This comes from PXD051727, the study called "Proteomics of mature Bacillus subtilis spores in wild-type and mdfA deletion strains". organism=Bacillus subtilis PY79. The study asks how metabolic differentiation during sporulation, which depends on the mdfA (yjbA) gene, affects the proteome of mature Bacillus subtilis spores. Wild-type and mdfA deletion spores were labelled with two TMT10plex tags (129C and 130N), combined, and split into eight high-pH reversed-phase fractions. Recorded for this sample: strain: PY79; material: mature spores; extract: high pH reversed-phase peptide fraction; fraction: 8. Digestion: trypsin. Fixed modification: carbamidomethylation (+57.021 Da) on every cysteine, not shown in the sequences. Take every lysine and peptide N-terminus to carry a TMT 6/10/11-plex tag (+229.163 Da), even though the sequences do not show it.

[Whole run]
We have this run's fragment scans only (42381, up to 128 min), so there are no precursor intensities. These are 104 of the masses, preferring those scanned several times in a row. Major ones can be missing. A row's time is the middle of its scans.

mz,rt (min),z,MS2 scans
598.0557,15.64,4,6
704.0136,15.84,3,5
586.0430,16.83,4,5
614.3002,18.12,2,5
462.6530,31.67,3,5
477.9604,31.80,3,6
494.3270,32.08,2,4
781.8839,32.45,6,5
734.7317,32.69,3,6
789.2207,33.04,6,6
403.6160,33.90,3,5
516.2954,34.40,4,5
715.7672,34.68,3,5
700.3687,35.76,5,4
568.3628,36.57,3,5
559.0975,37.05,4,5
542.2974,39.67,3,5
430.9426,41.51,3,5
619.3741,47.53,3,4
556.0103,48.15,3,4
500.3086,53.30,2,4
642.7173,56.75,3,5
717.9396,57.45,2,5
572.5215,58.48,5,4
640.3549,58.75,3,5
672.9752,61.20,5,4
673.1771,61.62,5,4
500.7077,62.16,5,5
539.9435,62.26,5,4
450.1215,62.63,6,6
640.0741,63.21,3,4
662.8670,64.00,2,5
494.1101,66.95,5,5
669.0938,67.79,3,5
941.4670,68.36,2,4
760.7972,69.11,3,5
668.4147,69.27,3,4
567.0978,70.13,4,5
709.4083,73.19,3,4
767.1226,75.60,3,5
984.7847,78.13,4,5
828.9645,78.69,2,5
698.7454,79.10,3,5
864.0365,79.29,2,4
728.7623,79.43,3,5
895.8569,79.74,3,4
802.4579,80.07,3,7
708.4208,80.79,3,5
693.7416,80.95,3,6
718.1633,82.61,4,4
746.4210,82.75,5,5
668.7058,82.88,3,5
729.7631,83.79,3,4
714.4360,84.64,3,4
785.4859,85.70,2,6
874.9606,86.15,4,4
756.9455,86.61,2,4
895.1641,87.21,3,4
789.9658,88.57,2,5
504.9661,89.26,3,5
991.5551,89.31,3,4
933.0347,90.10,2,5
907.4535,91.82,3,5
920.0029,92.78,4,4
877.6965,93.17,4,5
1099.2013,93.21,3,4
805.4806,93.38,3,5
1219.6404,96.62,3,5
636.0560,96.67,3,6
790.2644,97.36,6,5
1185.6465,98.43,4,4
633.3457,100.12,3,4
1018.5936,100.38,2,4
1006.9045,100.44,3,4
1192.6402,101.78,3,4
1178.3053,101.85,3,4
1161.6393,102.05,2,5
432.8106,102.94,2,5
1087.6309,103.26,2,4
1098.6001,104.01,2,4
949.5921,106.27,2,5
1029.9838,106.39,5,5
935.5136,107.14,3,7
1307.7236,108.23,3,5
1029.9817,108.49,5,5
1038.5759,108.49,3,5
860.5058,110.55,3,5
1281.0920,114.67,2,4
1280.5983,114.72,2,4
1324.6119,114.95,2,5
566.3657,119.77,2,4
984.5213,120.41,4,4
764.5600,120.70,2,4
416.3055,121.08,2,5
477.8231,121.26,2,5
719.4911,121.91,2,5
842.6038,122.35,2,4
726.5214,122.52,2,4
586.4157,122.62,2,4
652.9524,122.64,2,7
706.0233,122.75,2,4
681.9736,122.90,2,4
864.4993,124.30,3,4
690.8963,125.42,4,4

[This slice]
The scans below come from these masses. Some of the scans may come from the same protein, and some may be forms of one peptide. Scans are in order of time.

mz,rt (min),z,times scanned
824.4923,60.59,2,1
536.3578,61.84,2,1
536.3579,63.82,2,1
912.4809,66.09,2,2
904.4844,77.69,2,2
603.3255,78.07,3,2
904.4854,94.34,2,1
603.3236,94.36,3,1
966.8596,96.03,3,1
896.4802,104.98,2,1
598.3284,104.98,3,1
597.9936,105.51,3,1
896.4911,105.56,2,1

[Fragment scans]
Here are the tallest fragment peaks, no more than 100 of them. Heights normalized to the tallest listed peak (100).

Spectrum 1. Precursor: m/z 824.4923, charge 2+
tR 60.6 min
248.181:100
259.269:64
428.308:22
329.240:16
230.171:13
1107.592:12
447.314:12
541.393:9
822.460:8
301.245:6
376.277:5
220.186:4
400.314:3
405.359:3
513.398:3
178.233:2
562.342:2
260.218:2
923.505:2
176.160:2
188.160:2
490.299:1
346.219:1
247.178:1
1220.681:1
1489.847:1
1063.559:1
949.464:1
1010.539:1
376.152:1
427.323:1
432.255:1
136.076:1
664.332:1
Peak labels: 376.277 is y1 +K | 447.314 is y2 +A | 562.342 is y3 +D | 822.460 is y5 +PY | 923.505 is y6 +T | 1010.539 is y7 +S | 1107.592 is y8 +P | 1220.681 is y9 +I | 329.240 is b1 +V | 428.308 is b2 +V | 541.393 is b3 +I | 301.245 is a1 | 400.314 is a2 | 513.398 is a3 | 376.152 is internal PYD | 136.076 is imm(Y) | 230.171 is intact tag
Rank 1: VVIPSTPYDAK - 99%
Protein: Pyruvate dehydrogenase E1 component subunit beta (pdhB, P21882)

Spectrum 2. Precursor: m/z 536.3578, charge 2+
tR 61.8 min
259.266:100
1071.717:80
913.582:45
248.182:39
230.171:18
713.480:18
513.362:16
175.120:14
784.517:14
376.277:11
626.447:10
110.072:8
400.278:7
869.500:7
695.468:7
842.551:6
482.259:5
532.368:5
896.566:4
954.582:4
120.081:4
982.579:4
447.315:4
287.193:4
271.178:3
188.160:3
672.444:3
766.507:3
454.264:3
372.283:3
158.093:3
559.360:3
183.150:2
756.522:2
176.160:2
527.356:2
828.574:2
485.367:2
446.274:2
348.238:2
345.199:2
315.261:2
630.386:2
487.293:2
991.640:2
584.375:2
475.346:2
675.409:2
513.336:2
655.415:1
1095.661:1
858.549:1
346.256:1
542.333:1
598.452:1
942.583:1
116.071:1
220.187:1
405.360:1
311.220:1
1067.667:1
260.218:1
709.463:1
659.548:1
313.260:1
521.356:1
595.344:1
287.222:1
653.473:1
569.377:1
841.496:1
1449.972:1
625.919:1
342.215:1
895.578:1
Peak labels: 175.120 is y1 +R | 446.274 is y4 +SAI | 559.360 is y5 +I | 672.444 is y6 +L | 287.193 is b1 +G | 400.278 is b2 +L | 513.362 is b3 +L | 626.447 is b4 +I | 713.480 is b5 +S | 784.517 is b6 +A | 158.093 is y1-17 | 271.178 is y2-17 | 342.215 is y3-17 | 542.333 is y5-17 | 655.415 is y6-17 | 695.468 is b5-18 | 766.507 is b6-18 | 372.283 is a2 | 485.367 is a3 | 598.452 is a4 | 756.522 is a6 | 527.356 is parent-18^2 | 1071.717 is parent | 230.171 is intact tag
Rank 1: GLLISAIR - 99%
Protein: Pyruvate dehydrogenase E1 component subunit beta (pdhB, P21882)

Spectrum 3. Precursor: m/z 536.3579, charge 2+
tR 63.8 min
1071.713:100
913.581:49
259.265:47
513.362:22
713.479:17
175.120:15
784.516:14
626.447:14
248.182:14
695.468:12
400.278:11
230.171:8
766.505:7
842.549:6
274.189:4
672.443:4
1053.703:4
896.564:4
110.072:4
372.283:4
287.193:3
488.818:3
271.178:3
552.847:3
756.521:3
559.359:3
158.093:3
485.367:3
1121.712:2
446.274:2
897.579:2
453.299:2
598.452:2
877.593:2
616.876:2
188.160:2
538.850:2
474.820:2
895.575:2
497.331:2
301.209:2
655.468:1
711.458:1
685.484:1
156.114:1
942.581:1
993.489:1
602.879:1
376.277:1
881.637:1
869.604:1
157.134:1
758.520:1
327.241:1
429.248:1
The same precursor as scan 2, but 2 min later. The peaks in common include scan 2's b3, b4, b5, b6, y1, y4, y5 and y6.
Peak labels: 175.120 is y1 +R | 446.274 is y4 +SAI | 559.359 is y5 +I | 672.443 is y6 +L | 287.193 is b1 +G | 400.278 is b2 +L | 513.362 is b3 +L | 626.447 is b4 +I | 713.479 is b5 +S | 784.516 is b6 +A | 158.093 is y1-17 | 271.178 is y2-17 | 429.248 is y4-17 | 695.468 is b5-18 | 766.505 is b6-18 | 372.283 is a2 | 485.367 is a3 | 598.452 is a4 | 685.484 is a5 | 756.521 is a6 | 1071.713 is parent | 230.171 is intact tag
Rank 1: GLLISAIR - 99%
Protein: Pyruvate dehydrogenase E1 component subunit beta (pdhB, P21882)

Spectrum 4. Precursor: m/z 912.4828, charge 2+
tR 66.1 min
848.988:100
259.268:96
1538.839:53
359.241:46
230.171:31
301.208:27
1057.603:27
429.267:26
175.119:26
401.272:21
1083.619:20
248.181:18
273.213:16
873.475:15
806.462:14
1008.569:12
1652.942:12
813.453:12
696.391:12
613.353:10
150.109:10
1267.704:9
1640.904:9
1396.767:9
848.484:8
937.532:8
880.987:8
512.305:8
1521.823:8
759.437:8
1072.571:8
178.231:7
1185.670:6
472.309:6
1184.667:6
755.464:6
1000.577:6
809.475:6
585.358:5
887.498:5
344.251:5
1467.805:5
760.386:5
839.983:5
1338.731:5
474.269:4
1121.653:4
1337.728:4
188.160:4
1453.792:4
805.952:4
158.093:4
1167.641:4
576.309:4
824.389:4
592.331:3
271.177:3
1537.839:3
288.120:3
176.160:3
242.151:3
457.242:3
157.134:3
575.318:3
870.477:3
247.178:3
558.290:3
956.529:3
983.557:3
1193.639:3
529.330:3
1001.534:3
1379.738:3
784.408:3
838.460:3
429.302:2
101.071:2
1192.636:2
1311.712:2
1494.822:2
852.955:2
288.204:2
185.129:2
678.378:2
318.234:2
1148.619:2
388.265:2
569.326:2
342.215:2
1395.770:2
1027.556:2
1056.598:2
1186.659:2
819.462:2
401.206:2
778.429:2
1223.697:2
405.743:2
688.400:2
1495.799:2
Peak labels: 175.119 is y1 +R | 288.204 is y2 +L | 359.241 is y3 +A | 474.269 is y4 +D | 575.318 is y5 +T | 688.400 is y6 +I | 759.437 is y7 +A | 887.498 is y8 +Q | 1000.577 is y9 +I | 301.208 is b1 +A | 429.267 is b2 +Q | 576.309 is b3 +M(ox) | 824.389 is b5 +TM(ox) | 158.093 is y1-17 | 271.177 is y2-17 | 342.215 is y3-17 | 457.242 is y4-17 | 870.477 is y8-17 | 983.557 is y9-17 | 1083.619 is y10-64 | 1184.667 is y11-64 | 512.305 is b3-64 | 558.290 is b3-18 | 613.353 is b4-64 | 760.386 is b5-64 | 873.475 is b6-64 | 1001.534 is b7-64 | 1072.571 is b8-64 | 273.213 is a1 | 401.272 is a2 | 288.120 is internal TDA | 401.206 is internal AITD | 101.071 is imm(Q) | 230.171 is intact tag | 1185.670 is y11-64 M+1
Rank 1: AQM(ox)TM(ox)IQAITDALR - 99%
Protein: Pyruvate dehydrogenase E1 component subunit beta (pdhB, P21882)

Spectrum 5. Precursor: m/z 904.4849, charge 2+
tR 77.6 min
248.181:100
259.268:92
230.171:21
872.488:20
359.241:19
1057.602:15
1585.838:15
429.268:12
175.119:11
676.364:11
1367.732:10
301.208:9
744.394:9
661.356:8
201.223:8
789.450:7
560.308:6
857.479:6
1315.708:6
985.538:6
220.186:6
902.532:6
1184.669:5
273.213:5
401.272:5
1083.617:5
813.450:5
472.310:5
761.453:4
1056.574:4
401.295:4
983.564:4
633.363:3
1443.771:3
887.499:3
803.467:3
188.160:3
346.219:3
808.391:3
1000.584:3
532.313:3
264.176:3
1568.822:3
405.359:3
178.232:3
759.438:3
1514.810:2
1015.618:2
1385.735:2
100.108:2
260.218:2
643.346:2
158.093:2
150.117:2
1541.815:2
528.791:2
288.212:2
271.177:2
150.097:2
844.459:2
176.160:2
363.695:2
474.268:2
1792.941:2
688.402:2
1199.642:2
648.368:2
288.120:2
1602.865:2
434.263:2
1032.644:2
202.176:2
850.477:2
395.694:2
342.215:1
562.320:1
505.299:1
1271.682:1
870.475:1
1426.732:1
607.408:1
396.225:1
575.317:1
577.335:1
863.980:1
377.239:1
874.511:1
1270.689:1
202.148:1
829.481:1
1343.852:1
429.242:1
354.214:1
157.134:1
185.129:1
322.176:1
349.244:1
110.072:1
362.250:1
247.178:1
Against scan 4, the neutral mass is about 16.00 Da lighter. The peaks in common include that scan's y1, y3, y4, y5, y6, y7, y8 and y9. Moved by the same mass: scan 4's b3 to 560.308, b5 to 808.391.
Peak labels: 175.119 is y1 +R | 359.241 is y3 +AL | 474.268 is y4 +D | 575.317 is y5 +T | 688.402 is y6 +I | 759.438 is y7 +A | 887.499 is y8 +Q | 1000.584 is y9 +I | 301.208 is b1 +A | 429.268 is b2 +Q | 560.308 is b3 +M | 661.356 is b4 +T | 808.391 is b5 +M(ox) | 158.093 is y1-17 | 271.177 is y2-17 | 342.215 is y3-17 | 870.475 is y8-17 | 983.564 is y9-17 | 1083.617 is y10-64 | 1184.669 is y11-64 | 1315.708 is y12-64 | 1443.771 is y13-64 | 643.346 is b4-18 | 744.394 is b5-64 | 857.479 is b6-64 | 985.538 is b7-64 | 1056.574 is b8-64 | 1385.735 is b11-64 | 273.213 is a1 | 401.272 is a2 | 532.313 is a3 | 633.363 is a4 | 872.488 is parent-64^2 | 230.171 is intact tag
Rank 1: AQMTM(ox)IQAITDALR - 99%
Protein: Pyruvate dehydrogenase E1 component subunit beta (pdhB, P21882)

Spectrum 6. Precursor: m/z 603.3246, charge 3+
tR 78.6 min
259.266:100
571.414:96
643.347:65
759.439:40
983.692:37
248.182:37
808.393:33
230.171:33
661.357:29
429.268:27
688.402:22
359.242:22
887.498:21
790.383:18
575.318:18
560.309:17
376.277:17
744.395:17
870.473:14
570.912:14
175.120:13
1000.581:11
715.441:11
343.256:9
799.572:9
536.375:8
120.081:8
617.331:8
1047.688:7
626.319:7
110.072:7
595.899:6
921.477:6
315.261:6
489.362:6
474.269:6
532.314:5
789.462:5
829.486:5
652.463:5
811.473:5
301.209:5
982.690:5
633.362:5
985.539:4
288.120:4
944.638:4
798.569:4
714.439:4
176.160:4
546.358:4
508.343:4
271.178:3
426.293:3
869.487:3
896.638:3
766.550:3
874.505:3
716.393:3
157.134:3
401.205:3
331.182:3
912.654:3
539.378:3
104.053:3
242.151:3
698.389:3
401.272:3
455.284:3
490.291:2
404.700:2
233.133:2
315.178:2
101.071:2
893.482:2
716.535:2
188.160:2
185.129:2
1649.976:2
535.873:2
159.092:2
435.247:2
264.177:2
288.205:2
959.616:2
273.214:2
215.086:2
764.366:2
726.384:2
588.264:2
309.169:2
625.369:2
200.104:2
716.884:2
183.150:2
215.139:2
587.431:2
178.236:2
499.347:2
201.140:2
The same neutral mass as scan 5, at another charge. Shared peaks include that scan's y1, y3, y4, y5, y6, y7, y8 and y9.
Peak labels: 175.120 is y1 +R | 288.205 is y2 +L | 359.242 is y3 +A | 474.269 is y4 +D | 575.318 is y5 +T | 688.402 is y6 +I | 759.439 is y7 +A | 887.498 is y8 +Q | 1000.581 is y9 +I | 301.209 is b1 +A | 429.268 is b2 +Q | 560.309 is b3 +M | 661.357 is b4 +T | 808.393 is b5 +M(ox) | 921.477 is b6 +I | 271.178 is y2-17 | 869.487 is y8-18 | 870.473 is y8-17 | 435.247 is y8-18^2 | 643.347 is b4-18 | 744.395 is b5-64 | 790.383 is b5-18 | 985.539 is b7-64 | 273.214 is a1 | 401.272 is a2 | 532.314 is a3 | 633.362 is a4 | 893.482 is a6 | 288.120 is internal TDA | 401.205 is internal AITD | 101.071 is imm(Q) | 104.053 is imm(M) | 230.171 is intact tag
Rank 1: AQMTM(ox)IQAITDALR - 99%
Protein: Pyruvate dehydrogenase E1 component subunit beta (pdhB, P21882)

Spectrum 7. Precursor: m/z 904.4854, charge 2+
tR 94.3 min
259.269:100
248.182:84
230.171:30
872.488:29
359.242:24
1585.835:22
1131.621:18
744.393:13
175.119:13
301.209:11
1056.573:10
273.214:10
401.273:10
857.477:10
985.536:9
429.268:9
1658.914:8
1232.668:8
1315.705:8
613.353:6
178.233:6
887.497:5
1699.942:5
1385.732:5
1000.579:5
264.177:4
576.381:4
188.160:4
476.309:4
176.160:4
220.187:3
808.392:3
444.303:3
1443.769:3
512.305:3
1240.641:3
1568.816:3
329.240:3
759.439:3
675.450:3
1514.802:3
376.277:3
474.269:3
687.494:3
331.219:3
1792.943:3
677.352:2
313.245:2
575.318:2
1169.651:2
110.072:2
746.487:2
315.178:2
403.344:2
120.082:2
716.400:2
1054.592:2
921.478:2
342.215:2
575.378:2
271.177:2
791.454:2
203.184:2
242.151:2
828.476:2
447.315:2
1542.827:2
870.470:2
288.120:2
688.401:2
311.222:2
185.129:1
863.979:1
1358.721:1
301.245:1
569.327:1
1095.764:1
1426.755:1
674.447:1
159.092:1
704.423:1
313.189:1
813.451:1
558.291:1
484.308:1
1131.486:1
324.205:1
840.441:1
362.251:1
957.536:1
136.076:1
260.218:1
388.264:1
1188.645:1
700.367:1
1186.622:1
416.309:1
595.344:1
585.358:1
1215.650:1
The same precursor as scan 5, but 17 min later. A modification may sit on another residue here, which would move the fragments between the two sites. Recurring here: that scan's y1, y3, y4, y5, y6, y7, y8 and y9.
Peak labels: 175.119 is y1 +R | 359.242 is y3 +AL | 474.269 is y4 +D | 575.318 is y5 +T | 688.401 is y6 +I | 759.439 is y7 +A | 887.497 is y8 +Q | 1000.579 is y9 +I | 1131.621 is y10 +M | 1232.668 is y11 +T | 301.209 is b1 +A | 429.268 is b2 +Q | 677.352 is b4 +M(ox)T | 808.392 is b5 +M | 921.478 is b6 +I | 271.177 is y2-17 | 342.215 is y3-17 | 870.470 is y8-17 | 1315.705 is y12-64 | 1443.769 is y13-64 | 512.305 is b3-64 | 558.291 is b3-18 | 613.353 is b4-64 | 744.393 is b5-64 | 857.477 is b6-64 | 985.536 is b7-64 | 1056.573 is b8-64 | 1169.651 is b9-64 | 1215.650 is b9-18 | 1385.732 is b11-64 | 273.214 is a1 | 401.273 is a2 | 872.488 is parent-64^2 | 288.120 is internal TDA | 313.189 is internal IQA | 230.171 is intact tag
Rank 1: AQM(ox)TMIQAITDALR - 99%
Protein: Pyruvate dehydrogenase E1 component subunit beta (pdhB, P21882)

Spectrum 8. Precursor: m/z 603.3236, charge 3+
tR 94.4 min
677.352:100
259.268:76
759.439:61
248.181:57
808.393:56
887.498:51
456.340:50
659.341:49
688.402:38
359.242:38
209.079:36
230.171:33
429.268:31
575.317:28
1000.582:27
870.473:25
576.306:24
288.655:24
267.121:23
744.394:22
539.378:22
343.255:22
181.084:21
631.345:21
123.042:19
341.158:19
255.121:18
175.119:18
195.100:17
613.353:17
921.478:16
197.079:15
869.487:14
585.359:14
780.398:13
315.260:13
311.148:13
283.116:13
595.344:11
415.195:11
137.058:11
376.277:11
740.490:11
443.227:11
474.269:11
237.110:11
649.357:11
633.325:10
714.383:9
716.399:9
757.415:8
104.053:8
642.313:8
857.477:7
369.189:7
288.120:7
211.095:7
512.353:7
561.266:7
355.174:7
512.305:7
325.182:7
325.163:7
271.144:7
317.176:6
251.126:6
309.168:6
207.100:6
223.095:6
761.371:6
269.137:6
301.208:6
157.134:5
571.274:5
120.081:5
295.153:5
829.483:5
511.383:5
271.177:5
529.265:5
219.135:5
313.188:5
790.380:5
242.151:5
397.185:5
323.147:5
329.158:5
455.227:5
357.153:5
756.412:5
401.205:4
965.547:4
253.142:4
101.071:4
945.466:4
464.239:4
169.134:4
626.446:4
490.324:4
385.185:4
Same precursor as scan 6, but 16 min later. A modification may sit on another residue here, which would move the fragments between the two sites. The peaks in common include that scan's y1, y3, y4, y5, y6, y7, y8 and y9.
Peak labels: 175.119 is y1 +R | 359.242 is y3 +AL | 474.269 is y4 +D | 575.317 is y5 +T | 688.402 is y6 +I | 759.439 is y7 +A | 887.498 is y8 +Q | 1000.582 is y9 +I | 301.208 is b1 +A | 429.268 is b2 +Q | 576.306 is b3 +M(ox) | 677.352 is b4 +T | 808.393 is b5 +M | 921.478 is b6 +I | 271.177 is y2-17 | 869.487 is y8-18 | 870.473 is y8-17 | 512.305 is b3-64 | 613.353 is b4-64 | 659.341 is b4-18 | 744.394 is b5-64 | 790.380 is b5-18 | 857.477 is b6-64 | 649.357 is a4 | 780.398 is a5 | 288.120 is internal TDA | 313.188 is internal IQA | 401.205 is internal AITD | 101.071 is imm(Q) | 104.053 is imm(M) | 230.171 is intact tag
Rank 1: AQM(ox)TMIQAITDALR - 99%
Protein: Pyruvate dehydrogenase E1 component subunit beta (pdhB, P21882)

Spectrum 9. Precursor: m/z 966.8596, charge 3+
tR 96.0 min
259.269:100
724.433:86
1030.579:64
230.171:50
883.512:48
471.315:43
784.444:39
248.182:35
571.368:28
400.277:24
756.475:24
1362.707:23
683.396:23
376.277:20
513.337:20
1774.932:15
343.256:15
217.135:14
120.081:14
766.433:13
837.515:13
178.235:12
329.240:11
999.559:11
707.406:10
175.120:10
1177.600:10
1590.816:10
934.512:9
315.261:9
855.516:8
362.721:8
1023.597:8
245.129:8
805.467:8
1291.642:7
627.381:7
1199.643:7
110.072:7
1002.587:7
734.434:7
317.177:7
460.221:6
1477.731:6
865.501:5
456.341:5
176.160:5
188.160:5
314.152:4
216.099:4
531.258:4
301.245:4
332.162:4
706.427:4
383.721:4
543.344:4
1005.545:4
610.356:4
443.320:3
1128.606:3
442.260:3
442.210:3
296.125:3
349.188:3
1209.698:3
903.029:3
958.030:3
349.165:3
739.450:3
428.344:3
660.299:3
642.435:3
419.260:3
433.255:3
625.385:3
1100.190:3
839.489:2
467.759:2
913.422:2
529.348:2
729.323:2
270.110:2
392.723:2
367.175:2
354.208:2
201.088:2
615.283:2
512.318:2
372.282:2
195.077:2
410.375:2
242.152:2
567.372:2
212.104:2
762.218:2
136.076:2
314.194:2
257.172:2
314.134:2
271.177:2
Peak labels: 376.277 is y1 +K | 513.337 is y2 +H | 257.172 is y2^2 | 627.381 is y3 +N | 314.194 is y3^2 | 724.433 is y4 +P | 362.721 is y4^2 | 837.515 is y5 +L | 419.260 is y5^2 | 1023.597 is y6 +W | 1209.698 is y8 +SV | 329.240 is b1 +V | 400.277 is b2 +A | 471.315 is b3 +A | 683.396 is b5 +PD | 784.444 is b6 +T | 883.512 is b7 +V | 1030.579 is b8 +F | 610.356 is y3-17 | 706.427 is y4-18 | 707.406 is y4-17 | 354.208 is y4-17^2 | 766.433 is b6-18 | 865.501 is b7-18 | 301.245 is a1 | 372.282 is a2 | 443.320 is a3 | 855.516 is a7 | 1002.587 is a8 | 201.088 is internal AE | 212.104 is internal PN | 216.099 is internal SQ | 217.135 is internal FP-28 | 245.129 is internal FP | 296.125 is internal PDT-18 | 314.134 is internal PDT | 314.152 is internal PFS-18 | 332.162 is internal PFS | 349.165 is internal PNH | 460.221 is internal PFSQ | 531.258 is internal PFSQA | 660.299 is internal PFSQAE | 110.072 is imm(H) | 120.081 is imm(F) | 230.171 is intact tag
Rank 1: VAAPDTVFPFSQAESVWLPNHK - 99%
Protein: Pyruvate dehydrogenase E1 component subunit beta (pdhB, P21882)

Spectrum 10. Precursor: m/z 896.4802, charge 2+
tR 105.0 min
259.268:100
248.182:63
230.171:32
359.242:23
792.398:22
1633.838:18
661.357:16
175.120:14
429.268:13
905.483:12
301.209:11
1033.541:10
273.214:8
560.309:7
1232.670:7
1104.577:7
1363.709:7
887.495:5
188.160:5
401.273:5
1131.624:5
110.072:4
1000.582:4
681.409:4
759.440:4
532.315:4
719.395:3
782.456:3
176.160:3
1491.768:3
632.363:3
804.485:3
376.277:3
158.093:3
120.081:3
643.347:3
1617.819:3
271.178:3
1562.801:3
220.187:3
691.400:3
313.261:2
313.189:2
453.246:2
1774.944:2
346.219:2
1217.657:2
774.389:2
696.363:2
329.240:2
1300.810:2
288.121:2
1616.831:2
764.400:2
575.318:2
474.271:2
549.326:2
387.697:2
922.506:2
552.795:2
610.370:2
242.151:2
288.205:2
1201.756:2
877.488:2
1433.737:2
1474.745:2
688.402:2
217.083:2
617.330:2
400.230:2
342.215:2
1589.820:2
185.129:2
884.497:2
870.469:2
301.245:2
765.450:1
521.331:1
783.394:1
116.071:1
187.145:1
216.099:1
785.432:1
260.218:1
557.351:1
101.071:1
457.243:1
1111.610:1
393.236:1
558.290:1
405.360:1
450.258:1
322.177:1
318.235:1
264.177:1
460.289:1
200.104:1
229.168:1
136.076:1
Against scan 8, the neutral mass is about 16.00 Da lighter. Recurring here: that scan's y1, y3, y4, y5, y6, y7, y8 and y9. Shifted by that mass: scan 8's b3 to 560.309, b4 to 661.357, b5 to 792.398, b6 to 905.483.
Peak labels: 175.120 is y1 +R | 288.205 is y2 +L | 359.242 is y3 +A | 474.271 is y4 +D | 575.318 is y5 +T | 688.402 is y6 +I | 759.440 is y7 +A | 887.495 is y8 +Q | 1000.582 is y9 +I | 1131.624 is y10 +M | 1232.670 is y11 +T | 1363.709 is y12 +M | 1491.768 is y13 +Q | 301.209 is b1 +A | 429.268 is b2 +Q | 560.309 is b3 +M | 661.357 is b4 +T | 792.398 is b5 +M | 905.483 is b6 +I | 1033.541 is b7 +Q | 1104.577 is b8 +A | 1217.657 is b9 +I | 1433.737 is b11 +TD | 158.093 is y1-17 | 271.178 is y2-17 | 342.215 is y3-17 | 457.243 is y4-17 | 558.290 is y5-17 | 870.469 is y8-17 | 1474.745 is y13-17 | 643.347 is b4-18 | 774.389 is b5-18 | 273.214 is a1 | 401.273 is a2 | 532.315 is a3 | 764.400 is a5 | 877.488 is a6 | 288.121 is internal TDA | 313.189 is internal IQA | 101.071 is imm(Q) | 230.171 is intact tag
Rank 1: AQMTMIQAITDALR - 90%
Protein: Pyruvate dehydrogenase E1 component subunit beta (pdhB, P21882)

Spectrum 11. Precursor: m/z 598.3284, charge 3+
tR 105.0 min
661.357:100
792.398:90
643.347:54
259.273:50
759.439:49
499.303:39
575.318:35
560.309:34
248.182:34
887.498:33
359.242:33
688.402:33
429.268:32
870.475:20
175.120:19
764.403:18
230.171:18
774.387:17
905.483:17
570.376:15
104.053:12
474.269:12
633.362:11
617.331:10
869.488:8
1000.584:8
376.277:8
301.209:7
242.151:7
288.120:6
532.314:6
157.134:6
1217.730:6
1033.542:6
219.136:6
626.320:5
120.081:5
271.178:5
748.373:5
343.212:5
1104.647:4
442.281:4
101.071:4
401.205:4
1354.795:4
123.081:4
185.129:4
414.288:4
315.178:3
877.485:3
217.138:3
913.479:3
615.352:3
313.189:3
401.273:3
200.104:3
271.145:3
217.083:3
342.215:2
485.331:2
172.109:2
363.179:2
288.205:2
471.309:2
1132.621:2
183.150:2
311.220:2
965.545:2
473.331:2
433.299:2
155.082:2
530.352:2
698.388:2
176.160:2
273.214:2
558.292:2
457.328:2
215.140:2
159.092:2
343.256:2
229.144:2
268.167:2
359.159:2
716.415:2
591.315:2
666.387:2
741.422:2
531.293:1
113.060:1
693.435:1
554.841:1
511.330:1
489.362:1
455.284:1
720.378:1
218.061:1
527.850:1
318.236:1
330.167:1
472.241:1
Peak labels: 175.120 is y1 +R | 288.205 is y2 +L | 359.242 is y3 +A | 474.269 is y4 +D | 575.318 is y5 +T | 688.402 is y6 +I | 759.439 is y7 +A | 887.498 is y8 +Q | 1000.584 is y9 +I | 301.209 is b1 +A | 429.268 is b2 +Q | 560.309 is b3 +M | 661.357 is b4 +T | 792.398 is b5 +M | 905.483 is b6 +I | 1033.542 is b7 +Q | 271.178 is y2-17 | 342.215 is y3-17 | 558.292 is y5-17 | 741.422 is y7-18 | 869.488 is y8-18 | 870.475 is y8-17 | 643.347 is b4-18 | 774.387 is b5-18 | 273.214 is a1 | 401.273 is a2 | 532.314 is a3 | 633.362 is a4 | 764.403 is a5 | 877.485 is a6 | 157.134 is internal AI-28 | 172.109 is internal QA-28 | 185.129 is internal AI | 200.104 is internal QA | 215.140 is internal IT | 217.083 is internal TD | 242.151 is internal IQ | 288.120 is internal TDA | 313.189 is internal IQA | 330.167 is internal ITD | 401.205 is internal AITD | 101.071 is imm(Q) | 104.053 is imm(M) | 230.171 is intact tag
Rank 1: AQMTMIQAITDALR as its M+1 isotope - 99%
Protein: Pyruvate dehydrogenase E1 component subunit beta (pdhB, P21882)

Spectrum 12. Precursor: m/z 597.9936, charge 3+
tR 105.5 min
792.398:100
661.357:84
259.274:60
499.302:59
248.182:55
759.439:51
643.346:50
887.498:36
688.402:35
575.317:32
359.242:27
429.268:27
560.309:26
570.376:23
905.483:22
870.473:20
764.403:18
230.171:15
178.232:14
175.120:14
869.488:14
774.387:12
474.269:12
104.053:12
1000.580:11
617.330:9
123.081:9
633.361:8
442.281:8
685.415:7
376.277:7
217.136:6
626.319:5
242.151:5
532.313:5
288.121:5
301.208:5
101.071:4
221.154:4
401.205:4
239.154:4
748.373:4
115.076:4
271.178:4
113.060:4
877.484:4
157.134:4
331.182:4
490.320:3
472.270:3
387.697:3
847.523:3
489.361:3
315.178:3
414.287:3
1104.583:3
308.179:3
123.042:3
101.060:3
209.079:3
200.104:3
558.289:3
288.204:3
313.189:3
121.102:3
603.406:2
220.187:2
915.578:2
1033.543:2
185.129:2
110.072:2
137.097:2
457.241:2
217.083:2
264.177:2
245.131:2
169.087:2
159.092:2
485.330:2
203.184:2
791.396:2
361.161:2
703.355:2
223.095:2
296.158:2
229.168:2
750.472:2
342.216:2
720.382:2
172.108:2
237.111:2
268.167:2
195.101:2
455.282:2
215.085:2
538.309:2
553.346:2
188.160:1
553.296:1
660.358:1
The same neutral mass as scan 10, at another charge. Recurring here: that scan's y2, y3, y4, y5, y6, y7, y8 and y9.
Peak labels: 175.120 is y1 +R | 288.204 is y2 +L | 359.242 is y3 +A | 474.269 is y4 +D | 575.317 is y5 +T | 688.402 is y6 +I | 759.439 is y7 +A | 887.498 is y8 +Q | 1000.580 is y9 +I | 301.208 is b1 +A | 429.268 is b2 +Q | 560.309 is b3 +M | 661.357 is b4 +T | 792.398 is b5 +M | 905.483 is b6 +I | 1033.543 is b7 +Q | 1104.583 is b8 +A | 271.178 is y2-17 | 342.216 is y3-17 | 457.241 is y4-17 | 558.289 is y5-17 | 869.488 is y8-18 | 870.473 is y8-17 | 643.346 is b4-18 | 774.387 is b5-18 | 532.313 is a3 | 633.361 is a4 | 764.403 is a5 | 877.484 is a6 | 157.134 is internal AI-28 | 172.108 is internal QA-28 | 185.129 is internal AI | 200.104 is internal QA | 217.083 is internal TD | 217.136 is internal MI-28 | 242.151 is internal IQ | 245.131 is internal MI | 288.121 is internal TDA | 313.189 is internal IQA | 401.205 is internal AITD | 101.071 is imm(Q) | 104.053 is imm(M) | 230.171 is intact tag
Rank 1: AQMTMIQAITDALR - 99%
Protein: Pyruvate dehydrogenase E1 component subunit beta (pdhB, P21882)

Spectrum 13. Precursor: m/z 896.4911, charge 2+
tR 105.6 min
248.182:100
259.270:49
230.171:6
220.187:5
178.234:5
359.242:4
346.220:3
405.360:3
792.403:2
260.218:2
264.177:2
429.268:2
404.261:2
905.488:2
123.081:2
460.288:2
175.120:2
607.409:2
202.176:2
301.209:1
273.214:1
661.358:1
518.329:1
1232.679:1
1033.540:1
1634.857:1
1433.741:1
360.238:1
The same neutral mass as scan 12, in a different charge state and at about the same time. Shared peaks include that scan's b1, b2, b4, b5, b6, b7, y1 and y3.
Peak labels: 175.120 is y1 +R | 359.242 is y3 +AL | 1232.679 is y11 | 301.209 is b1 +A | 429.268 is b2 +Q | 661.358 is b4 +MT | 792.403 is b5 +M | 905.488 is b6 +I | 1033.540 is b7 +Q | 1433.741 is b11 | 273.214 is a1 | 230.171 is intact tag
Rank 1: AQMTMIQAITDALR - 90%
Protein: Pyruvate dehydrogenase E1 component subunit beta (pdhB, P21882)

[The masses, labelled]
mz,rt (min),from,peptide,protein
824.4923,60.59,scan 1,VVIPSTPYDAK,pdhB
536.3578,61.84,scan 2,GLLISAIR,pdhB
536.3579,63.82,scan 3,GLLISAIR,pdhB
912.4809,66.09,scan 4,AQM(ox)TM(ox)IQAITDALR,pdhB
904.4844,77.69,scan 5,AQMTM(ox)IQAITDALR,pdhB
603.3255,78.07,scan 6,AQMTM(ox)IQAITDALR,pdhB
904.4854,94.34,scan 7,AQM(ox)TMIQAITDALR,pdhB
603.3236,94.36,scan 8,AQM(ox)TMIQAITDALR,pdhB
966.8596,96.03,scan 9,VAAPDTVFPFSQAESVWLPNHK,pdhB
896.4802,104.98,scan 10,AQMTMIQAITDALR,pdhB
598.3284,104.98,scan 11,AQMTMIQAITDALR as its M+1 isotope,pdhB
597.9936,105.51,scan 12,AQMTMIQAITDALR,pdhB
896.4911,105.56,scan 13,AQMTMIQAITDALR,pdhB

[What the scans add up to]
- Scans 1, 2, 3, 4, 5, 6, 7, 8, 9, 10, 11, 12 and 13: 4 peptides of Pyruvate dehydrogenase E1 component subunit beta (pdhB, P21882). These scans cover residues 2-15, 145-163 and 292-313 of its 325 residues.